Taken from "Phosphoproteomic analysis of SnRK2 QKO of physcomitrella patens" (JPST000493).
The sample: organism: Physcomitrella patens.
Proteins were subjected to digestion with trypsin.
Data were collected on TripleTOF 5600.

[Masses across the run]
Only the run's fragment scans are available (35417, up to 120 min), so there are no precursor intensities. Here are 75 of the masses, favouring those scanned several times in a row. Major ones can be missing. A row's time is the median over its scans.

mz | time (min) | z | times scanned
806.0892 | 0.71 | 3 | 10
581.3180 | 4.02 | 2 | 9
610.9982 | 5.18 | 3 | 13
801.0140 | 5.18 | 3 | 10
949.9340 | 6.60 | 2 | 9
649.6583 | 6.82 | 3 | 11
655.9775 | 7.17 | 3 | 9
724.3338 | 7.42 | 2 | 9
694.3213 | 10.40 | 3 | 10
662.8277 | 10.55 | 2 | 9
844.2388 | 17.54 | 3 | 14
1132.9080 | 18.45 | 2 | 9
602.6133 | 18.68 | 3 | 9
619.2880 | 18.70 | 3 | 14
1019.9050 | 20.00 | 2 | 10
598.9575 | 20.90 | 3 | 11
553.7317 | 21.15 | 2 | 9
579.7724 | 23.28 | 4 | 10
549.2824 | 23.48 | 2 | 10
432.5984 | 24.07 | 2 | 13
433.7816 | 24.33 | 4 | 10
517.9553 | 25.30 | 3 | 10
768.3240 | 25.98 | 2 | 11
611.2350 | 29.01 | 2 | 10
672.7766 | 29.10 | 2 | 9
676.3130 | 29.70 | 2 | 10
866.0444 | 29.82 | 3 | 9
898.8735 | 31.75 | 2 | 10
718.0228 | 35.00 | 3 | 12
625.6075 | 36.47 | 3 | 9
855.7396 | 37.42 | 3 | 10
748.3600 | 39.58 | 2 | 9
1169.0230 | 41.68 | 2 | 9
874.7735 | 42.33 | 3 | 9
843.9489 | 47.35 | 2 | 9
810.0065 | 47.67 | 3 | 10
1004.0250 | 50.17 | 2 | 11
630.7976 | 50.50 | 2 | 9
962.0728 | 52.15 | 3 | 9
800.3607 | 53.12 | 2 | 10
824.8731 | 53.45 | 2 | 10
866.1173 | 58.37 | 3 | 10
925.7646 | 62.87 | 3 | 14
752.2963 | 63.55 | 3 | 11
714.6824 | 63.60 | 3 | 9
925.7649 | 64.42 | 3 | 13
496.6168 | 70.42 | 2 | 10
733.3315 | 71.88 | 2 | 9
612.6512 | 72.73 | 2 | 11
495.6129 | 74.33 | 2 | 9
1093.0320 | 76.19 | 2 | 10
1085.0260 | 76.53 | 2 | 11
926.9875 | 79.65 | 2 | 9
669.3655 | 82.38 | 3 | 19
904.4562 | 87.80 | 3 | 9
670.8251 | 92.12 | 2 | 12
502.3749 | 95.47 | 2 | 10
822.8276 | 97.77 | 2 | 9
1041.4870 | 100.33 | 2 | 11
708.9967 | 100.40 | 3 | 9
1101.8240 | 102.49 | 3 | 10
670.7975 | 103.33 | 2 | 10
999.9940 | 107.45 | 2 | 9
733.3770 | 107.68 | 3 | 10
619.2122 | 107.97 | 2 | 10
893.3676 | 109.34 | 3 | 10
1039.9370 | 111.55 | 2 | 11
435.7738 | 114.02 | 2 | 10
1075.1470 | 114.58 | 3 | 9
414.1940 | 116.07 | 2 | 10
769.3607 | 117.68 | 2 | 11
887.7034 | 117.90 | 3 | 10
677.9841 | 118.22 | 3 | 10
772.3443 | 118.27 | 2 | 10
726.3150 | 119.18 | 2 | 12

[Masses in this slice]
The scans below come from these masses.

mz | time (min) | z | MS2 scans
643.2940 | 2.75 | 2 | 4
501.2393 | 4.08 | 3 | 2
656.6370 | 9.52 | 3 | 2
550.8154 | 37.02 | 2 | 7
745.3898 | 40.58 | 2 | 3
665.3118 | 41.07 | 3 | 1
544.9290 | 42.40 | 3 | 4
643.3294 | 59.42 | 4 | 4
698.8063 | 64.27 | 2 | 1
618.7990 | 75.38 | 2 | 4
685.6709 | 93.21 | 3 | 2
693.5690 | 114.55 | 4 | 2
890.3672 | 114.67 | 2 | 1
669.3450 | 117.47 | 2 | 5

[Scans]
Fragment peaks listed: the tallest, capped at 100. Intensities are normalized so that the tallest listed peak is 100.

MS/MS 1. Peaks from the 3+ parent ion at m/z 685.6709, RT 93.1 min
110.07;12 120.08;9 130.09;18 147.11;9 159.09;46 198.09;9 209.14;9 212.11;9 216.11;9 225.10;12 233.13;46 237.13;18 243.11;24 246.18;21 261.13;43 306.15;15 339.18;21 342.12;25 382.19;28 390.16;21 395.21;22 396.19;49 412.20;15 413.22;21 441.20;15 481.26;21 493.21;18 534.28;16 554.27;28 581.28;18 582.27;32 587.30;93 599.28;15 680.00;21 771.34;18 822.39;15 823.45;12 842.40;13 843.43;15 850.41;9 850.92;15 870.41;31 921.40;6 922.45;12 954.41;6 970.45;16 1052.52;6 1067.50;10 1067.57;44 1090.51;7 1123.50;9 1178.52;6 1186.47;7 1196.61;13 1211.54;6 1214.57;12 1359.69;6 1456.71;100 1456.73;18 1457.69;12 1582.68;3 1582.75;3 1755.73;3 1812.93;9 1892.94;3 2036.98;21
Fragment ions: y1 147.11; y2 246.18; y5 587.30; y7 823.45; y9 1067.57; y9++ 534.28; y10 1196.61; y11 1359.69; y12 1456.71; y14++ 850.41; y15 1812.93; b2 243.11; b4 413.22; y1-NH3 130.09; b2-H2O 225.10; b4-H2O 395.21; b4-NH3 396.19; b5-H2O 581.28; b5-NH3 582.27; b7-NH3 842.40; b8-H2O 970.45; b9-H2O 1067.50; b10-H2O 1214.57; p-NH3+++ 680.00; PFH internal 382.19; PFHV internal 481.26; immonium H 110.07; immonium F 120.08; immonium W 159.09
Best candidate: QNLGWPYEPFHVPDEVK
Conf.: 99%

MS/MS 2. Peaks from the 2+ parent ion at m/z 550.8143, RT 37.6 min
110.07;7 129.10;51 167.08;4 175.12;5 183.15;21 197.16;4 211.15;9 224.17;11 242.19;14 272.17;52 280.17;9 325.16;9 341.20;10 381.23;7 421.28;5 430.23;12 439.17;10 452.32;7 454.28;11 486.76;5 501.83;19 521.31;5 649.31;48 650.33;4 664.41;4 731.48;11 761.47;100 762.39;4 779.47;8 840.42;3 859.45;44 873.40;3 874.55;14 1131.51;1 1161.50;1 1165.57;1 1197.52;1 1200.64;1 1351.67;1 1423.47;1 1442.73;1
Fragment ions: y1 175.12; y2 272.17; y3 439.17; y5 649.31; y5++ 325.16; y6 762.39; y7 859.45; y7++ 430.23; y8++ 486.76; b2 242.19; b4 452.32; y3-H3PO4 341.20; y4-H3PO4 454.28; y6-H3PO4 664.41; y7-H3PO4 761.47; y7-H3PO4++ 381.23; y8-H3PO4 874.55; b2-H2O 224.17; b7-H3PO4 731.48; p-H3PO4++ 501.83
Best candidate: KLPLPLS[+79.9663]PR
Conf.: 99%

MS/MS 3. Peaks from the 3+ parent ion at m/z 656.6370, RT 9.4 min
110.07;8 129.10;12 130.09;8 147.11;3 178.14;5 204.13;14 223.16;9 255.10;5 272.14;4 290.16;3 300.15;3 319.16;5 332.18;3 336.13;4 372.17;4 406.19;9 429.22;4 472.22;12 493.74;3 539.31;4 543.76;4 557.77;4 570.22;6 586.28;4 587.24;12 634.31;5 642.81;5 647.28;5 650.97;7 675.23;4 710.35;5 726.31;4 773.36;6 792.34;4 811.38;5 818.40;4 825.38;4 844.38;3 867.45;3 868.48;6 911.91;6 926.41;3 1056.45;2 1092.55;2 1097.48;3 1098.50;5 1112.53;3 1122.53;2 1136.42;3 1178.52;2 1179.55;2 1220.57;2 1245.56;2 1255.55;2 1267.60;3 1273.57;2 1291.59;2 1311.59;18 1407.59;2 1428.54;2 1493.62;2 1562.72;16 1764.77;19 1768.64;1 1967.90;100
Fragment ions: y1 147.11; y2 204.13; y3 319.16; y4 406.19; b2 272.14; b4 472.22; b5 587.24; b6++ 372.17; b9++ 557.77; b11++ 642.81; b13 1562.72; b14++ 825.38; b15 1764.77; y1-H2O 129.10; b5-NH3 570.22; b6-NH3 726.31; b9-NH3 1097.48; b11-NH3 1267.60; b11-NH3++ 634.31; p-NH3+++ 650.97; p 1967.90
Best candidate: RDAEDRLEELGYDSDGK
Conf.: 99%

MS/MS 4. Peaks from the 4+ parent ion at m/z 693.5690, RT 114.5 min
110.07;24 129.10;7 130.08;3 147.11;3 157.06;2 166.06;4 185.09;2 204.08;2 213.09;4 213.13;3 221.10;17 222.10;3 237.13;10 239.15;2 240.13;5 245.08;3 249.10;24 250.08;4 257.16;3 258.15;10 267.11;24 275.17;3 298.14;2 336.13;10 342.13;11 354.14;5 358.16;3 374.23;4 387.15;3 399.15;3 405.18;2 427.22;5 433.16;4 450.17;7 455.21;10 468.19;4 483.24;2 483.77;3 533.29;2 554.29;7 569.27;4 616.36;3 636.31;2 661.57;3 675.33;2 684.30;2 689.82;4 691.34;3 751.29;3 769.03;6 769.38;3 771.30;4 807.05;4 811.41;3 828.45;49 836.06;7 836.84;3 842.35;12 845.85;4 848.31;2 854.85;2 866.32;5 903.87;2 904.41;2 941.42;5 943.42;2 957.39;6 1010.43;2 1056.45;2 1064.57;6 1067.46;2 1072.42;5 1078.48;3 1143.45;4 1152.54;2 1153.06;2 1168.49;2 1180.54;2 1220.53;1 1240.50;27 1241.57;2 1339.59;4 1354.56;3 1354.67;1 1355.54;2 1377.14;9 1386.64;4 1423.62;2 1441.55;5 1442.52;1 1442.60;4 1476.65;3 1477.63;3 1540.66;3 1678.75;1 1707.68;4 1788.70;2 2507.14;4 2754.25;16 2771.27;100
Fragment ions: y1 147.11; y2 275.17; y3 374.23; y5 616.36; y7 828.45; y9 1064.57; y21++ 1152.54; b2 267.11; b3 354.14; b4 468.19; b7 751.29; b8 866.32; b16 1707.68; b17++ 903.87; y1-H2O 129.10; y2-NH3 258.15; y7-NH3 811.41; b2-H2O 249.10; b3-H2O 336.13; b4-H2O 450.17; b8-H2O 848.31; DEL internal 358.16; PDEL internal 455.21; PREDA internal 569.27; immonium H 110.07
Best candidate: EHSNPADDAPREDASDVHPDELVQK
Conf.: 99%

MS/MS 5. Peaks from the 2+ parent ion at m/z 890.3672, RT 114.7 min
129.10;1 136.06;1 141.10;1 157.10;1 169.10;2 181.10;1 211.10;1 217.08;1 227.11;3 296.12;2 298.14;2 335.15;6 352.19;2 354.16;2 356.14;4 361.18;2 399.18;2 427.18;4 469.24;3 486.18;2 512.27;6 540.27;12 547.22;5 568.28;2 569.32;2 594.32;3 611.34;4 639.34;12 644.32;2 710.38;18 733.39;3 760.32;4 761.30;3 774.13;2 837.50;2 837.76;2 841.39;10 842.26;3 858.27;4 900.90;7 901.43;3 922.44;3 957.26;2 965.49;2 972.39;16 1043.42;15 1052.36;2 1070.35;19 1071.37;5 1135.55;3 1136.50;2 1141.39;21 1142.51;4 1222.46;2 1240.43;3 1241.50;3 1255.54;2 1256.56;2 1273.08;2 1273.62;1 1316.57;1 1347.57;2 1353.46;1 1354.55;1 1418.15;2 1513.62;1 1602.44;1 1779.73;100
Fragment ions: y2 335.15; y4 547.22; y7 858.27; y9 1070.35; y10 1141.39; b2 169.10; b3 298.14; b4 427.18; b5 540.27; b6 639.34; b7 710.38; b9 922.44; y7-H3PO4 760.32; y9-H3PO4 972.39; y9-H2O 1052.36; y10-H3PO4 1043.42; y11-H3PO4 1142.51; y11-H2O 1222.46; b12-H3PO4 1135.55; a2 141.10; a6 611.34; p-H3PO4++ 841.39; p 1779.73; PEE internal 356.14
Best candidate: APEELVAPDSGS[+79.9663]PDC[+57.0215]R
Conf.: 75%
Runners-up: APEELVAPDS[+79.9663]GSPDC[+57.0215]R (20%)
The site of the modification is ambiguous.

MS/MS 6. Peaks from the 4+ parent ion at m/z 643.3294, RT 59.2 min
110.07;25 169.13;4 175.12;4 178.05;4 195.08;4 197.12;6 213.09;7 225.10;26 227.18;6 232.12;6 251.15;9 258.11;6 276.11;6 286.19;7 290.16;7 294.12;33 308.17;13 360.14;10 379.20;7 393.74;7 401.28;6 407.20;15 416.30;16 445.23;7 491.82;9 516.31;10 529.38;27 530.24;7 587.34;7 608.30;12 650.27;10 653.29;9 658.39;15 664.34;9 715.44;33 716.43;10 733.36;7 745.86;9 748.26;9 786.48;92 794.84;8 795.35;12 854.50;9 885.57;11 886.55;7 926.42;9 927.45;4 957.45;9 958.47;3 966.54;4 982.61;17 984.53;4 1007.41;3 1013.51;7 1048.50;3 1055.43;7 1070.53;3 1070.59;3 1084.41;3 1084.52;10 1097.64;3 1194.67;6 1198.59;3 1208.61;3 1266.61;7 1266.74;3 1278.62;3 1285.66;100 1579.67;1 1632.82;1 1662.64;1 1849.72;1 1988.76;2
Fragment ions: y3 416.30; y4 529.38; y6 715.44; y7 786.48; y7++ 393.74; y8 885.57; y9 982.61; y10 1097.64; y11 1194.67; b2 225.10; b7 748.26; b10 1055.43; b12++ 653.29; b15++ 794.84; b15+++ 530.24; y2-NH3 286.19; b3-H3PO4 294.12; b4-H3PO4 407.20; b10-H3PO4 957.45; b11-H3PO4 1070.53; b13-H3PO4 1278.62; b15-H3PO4++ 745.86; PD internal 213.09; LH internal 251.15; AAD internal 258.11; HGIH internal 445.23
Best candidate: SHS[+79.9663]IAGDLHGIHAPDPVAADILRK
Conf.: 95%
Runners-up: S[+79.9663]HSIAGDLHGIHAPDPVAADILRK (5%)
The site of the modification is ambiguous.

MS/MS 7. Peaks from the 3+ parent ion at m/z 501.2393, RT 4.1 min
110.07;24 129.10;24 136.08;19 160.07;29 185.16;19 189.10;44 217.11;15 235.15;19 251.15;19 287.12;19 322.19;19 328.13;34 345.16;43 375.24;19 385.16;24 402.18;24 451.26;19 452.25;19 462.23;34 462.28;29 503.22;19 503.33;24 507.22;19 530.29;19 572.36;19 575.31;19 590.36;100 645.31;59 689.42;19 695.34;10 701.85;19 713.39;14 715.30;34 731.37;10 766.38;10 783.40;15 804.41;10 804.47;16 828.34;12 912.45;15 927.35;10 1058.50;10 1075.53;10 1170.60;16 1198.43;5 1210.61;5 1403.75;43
Fragment ions: y4 503.33; y5 590.36; y6 689.42; y7 804.47; y8++ 451.26; y10++ 530.29; y5-H2O 572.36; y11-NH3 1170.60; b3-H3PO4 345.16; b4-H3PO4 402.18; b5-H3PO4 503.22; b7-H3PO4 715.30
Best candidate: S[+79.9663]FQGTPDVSSLRK
Conf.: 98%
Another precursor seems to contribute: VLDVYEAHLSNNK, charge 3, m/z 501.26; its peaks: y4 462.23; y5 575.31; y7 783.40; y8 912.45

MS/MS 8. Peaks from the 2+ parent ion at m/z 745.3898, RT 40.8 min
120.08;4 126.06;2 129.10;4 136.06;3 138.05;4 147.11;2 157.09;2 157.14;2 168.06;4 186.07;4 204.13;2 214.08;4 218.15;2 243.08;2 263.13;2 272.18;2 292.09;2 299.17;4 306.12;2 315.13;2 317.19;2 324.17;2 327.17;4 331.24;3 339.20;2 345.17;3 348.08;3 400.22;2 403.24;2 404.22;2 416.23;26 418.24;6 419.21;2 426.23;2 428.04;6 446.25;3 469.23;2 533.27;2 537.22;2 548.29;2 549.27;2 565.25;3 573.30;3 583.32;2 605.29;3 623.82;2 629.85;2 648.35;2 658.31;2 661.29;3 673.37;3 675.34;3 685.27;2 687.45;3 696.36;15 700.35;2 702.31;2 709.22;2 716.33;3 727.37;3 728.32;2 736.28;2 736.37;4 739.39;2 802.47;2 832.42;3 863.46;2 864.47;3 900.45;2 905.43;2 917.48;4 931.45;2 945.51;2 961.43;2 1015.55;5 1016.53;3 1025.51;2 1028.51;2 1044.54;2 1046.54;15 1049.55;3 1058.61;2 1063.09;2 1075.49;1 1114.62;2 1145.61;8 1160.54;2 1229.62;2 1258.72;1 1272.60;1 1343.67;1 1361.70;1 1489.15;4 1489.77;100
Fragment ions: y1 147.11; y2 218.15; y3 331.24; y4 446.25; y6 687.45; y7 802.47; y8 917.48; y9 1046.54; y10 1145.61; y11++ 629.85; y12++ 673.37; b4 345.17; b6 573.30; b9 931.45; b10 1044.54; b13 1343.67; y1-H2O 129.10; y9-H2O 1028.51; b3-H2O 214.08; b4-H2O 327.17; b5-H2O 426.23; a10 1016.53; p 1489.77
Best candidate: GSSLVEDDKIDLAK
Conf.: 99%

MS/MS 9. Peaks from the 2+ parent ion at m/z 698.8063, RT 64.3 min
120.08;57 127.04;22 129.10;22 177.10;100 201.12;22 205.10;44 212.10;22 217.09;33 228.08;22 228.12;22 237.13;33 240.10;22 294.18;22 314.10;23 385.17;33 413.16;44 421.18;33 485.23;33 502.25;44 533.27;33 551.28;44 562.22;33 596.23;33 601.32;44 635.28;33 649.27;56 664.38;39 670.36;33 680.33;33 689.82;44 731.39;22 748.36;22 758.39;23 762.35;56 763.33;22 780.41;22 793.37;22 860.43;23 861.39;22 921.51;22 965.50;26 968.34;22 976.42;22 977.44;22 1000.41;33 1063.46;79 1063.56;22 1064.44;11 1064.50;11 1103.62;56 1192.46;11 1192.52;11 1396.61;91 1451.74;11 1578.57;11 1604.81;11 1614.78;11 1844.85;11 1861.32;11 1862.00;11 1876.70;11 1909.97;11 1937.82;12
Fragment ions: y2 294.18; y4 562.22; y6 762.35; y8 976.42; y9 1063.46; y10 1192.52; b2 205.10; b4 421.18; b6 635.28; b7 748.36; y5-H3PO4 551.28; y6-H3PO4 664.38; y9-H3PO4 965.50; a2 177.10; p 1396.61; immonium F 120.08
Best candidate: GFESDVLSTS[+79.9663]FK
Conf.: 50%
Runners-up: GFESDVLST[+79.9663]SFK (45%)
The site of the modification is ambiguous.

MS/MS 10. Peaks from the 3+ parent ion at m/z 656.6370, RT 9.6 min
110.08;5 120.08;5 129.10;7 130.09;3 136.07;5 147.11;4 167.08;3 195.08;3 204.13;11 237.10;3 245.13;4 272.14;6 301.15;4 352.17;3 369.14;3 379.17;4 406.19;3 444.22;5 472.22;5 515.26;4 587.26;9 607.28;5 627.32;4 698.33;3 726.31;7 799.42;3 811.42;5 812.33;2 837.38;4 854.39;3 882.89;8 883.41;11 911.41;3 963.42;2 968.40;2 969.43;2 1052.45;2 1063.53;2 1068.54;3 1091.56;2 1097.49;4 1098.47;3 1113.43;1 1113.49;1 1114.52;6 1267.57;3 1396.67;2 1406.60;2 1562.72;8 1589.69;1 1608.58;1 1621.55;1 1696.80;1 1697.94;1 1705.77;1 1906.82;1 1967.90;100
Same precursor as scan 3 and at about the same time. The peaks in common include scan 3's b2, b4, b13, y1, y2 and y4.
Fragment ions: y1 147.11; y2 204.13; y4 406.19; y8 854.39; y15 1696.80; b2 272.14; b4 472.22; b9 1114.52; b13 1562.72; b15++ 882.89; b16++ 911.41; y3-H2O 301.15; b6-NH3 726.31; b9-NH3 1097.49; b11-NH3 1267.57; a4 444.22; p 1967.90
Best candidate: RDAEDRLEELGYDSDGK
Conf.: 90%

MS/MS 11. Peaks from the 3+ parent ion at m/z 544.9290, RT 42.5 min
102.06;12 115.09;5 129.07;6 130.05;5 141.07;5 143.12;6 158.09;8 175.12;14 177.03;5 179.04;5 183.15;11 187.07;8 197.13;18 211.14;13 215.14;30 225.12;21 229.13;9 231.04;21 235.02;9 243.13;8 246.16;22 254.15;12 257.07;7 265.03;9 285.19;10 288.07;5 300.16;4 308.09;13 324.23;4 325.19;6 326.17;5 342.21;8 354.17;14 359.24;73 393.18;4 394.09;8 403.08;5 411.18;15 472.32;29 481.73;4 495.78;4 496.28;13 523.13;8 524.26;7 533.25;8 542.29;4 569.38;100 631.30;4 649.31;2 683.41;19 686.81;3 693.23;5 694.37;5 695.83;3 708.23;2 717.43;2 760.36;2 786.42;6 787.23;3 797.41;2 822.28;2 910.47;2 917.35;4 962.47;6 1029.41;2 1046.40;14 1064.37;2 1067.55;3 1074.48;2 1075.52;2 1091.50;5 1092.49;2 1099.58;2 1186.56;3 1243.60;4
Fragment ions: no assignments
Best candidate: no confident match

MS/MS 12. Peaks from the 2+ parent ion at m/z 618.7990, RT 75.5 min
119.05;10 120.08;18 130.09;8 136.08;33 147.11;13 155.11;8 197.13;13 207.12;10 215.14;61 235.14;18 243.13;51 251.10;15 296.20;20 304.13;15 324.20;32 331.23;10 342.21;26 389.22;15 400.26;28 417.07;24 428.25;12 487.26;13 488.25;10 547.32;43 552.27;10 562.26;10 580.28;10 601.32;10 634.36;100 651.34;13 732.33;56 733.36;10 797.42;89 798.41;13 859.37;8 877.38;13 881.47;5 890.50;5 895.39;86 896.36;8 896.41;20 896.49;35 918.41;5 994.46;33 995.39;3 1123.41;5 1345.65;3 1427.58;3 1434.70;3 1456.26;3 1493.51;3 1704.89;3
Fragment ions: y1 147.11; y3 331.23; y6 732.33; y7 895.39; y8 994.46; b2 243.13; b3 342.21; y4-H3PO4 400.26; y5-H3PO4 547.32; y6-H3PO4 634.36; y7-H3PO4 797.42; y7-H2O 877.38; y8-H3PO4 896.49; b3-H2O 324.20; b4-H2O 487.26; a2 215.14; YS internal 251.10; immonium F 120.08; immonium Y 136.08
Best candidate: ELVYSFS[+79.9663]LAK
Conf.: 99%

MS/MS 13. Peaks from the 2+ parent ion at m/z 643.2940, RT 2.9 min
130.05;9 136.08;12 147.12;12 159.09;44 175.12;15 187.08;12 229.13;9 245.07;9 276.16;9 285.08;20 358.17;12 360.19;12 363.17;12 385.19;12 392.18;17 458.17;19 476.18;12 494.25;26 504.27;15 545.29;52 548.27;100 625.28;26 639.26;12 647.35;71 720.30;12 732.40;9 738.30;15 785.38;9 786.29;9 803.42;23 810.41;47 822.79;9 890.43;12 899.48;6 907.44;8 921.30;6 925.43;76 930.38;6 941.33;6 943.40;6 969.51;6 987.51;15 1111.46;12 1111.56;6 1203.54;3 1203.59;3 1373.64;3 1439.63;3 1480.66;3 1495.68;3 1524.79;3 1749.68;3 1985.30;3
Fragment ions: y1 175.12; y3 360.19; y5 548.27; y6 647.35; y7 810.41; y8 925.43; b4 476.18; b6 738.30; b10 1111.46; y8-H2O 907.44; b4-H2O 458.17; b6-H2O 720.30; immonium Y 136.08; immonium W 159.09
Best candidate: SSWDYVSTGQR
Conf.: 99%

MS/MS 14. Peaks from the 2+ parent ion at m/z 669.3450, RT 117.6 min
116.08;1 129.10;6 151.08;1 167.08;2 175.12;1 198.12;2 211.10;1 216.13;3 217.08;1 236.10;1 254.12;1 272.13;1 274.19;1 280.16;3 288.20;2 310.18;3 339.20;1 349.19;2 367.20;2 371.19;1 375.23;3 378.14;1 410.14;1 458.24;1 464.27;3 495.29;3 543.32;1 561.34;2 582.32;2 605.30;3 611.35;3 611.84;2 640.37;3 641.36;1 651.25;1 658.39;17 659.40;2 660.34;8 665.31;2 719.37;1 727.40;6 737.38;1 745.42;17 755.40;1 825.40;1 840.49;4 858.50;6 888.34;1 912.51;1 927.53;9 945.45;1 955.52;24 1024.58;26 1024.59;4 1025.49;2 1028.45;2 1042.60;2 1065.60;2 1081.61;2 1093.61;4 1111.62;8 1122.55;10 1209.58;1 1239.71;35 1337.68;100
Fragment ions: y1 175.12; y2 288.20; y3 375.23; y5 561.34; y6 658.39; y7 745.42; y8 858.50; y9 1025.49; y10 1122.55; y11 1209.58; y11++ 605.30; b2 216.13; y5-H2O 543.32; y6-H2O 640.37; y6-NH3 641.36; y7-H2O 727.40; y8-H2O 840.49; y9-H3PO4 927.53; y9-H3PO4++ 464.27; y10-H3PO4 1024.58; y11-H3PO4 1111.62; b2-H2O 198.12; b5-H3PO4 495.29; b6-H3PO4 582.32; b9-H2O 945.45; b11-H3PO4 1065.60; p-H2O++ 660.34; p 1337.68; SPSV internal 371.19; PS[+79.9663]I internal 378.14
Best candidate: KSPS[+79.9663]ISPSVSLR
Conf.: 90%
Runners-up: KSPSIS[+79.9663]PSVSLR (10%)
The site of the modification is ambiguous.

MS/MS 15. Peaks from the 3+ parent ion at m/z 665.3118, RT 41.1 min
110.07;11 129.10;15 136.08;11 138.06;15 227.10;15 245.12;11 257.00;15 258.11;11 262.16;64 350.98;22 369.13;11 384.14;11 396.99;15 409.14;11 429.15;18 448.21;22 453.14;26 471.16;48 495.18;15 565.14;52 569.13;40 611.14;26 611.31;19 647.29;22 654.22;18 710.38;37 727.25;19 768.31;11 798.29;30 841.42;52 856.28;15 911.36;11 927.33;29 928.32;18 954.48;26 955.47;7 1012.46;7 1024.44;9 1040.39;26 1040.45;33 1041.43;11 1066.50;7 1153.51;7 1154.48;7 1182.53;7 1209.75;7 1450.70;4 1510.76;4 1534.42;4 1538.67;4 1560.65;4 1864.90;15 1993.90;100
Fragment ions: y2 262.16; y4 448.21; y5 856.28; y6 927.33; y8 1153.51; b6 611.31; b7 710.38; b8 841.42
Best candidate: KGQAPEVMIIAC[+305.0682]ADSR
Conf.: 40%
Runners-up: something unlisted (60%)

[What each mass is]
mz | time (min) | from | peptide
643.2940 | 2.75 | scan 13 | SSWDYVSTGQR
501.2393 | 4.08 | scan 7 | S[+79.9663]FQGTPDVSSLRK
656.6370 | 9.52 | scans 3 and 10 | RDAEDRLEELGYDSDGK
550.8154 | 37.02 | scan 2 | KLPLPLS[+79.9663]PR
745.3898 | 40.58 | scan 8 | GSSLVEDDKIDLAK
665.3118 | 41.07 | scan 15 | KGQAPEVMIIAC[+305.0682]ADSR (only a guess)
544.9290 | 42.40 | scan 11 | unassigned
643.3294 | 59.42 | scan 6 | SHS[+79.9663]IAGDLHGIHAPDPVAADILRK (site uncertain)
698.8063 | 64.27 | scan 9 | GFESDVLSTS[+79.9663]FK (site uncertain)
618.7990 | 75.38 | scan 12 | ELVYSFS[+79.9663]LAK
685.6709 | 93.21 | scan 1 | QNLGWPYEPFHVPDEVK
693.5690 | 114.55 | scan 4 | EHSNPADDAPREDASDVHPDELVQK
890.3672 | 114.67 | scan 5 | APEELVAPDSGS[+79.9663]PDC[+57.0215]R (site uncertain)
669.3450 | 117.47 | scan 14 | KSPS[+79.9663]ISPSVSLR (site uncertain)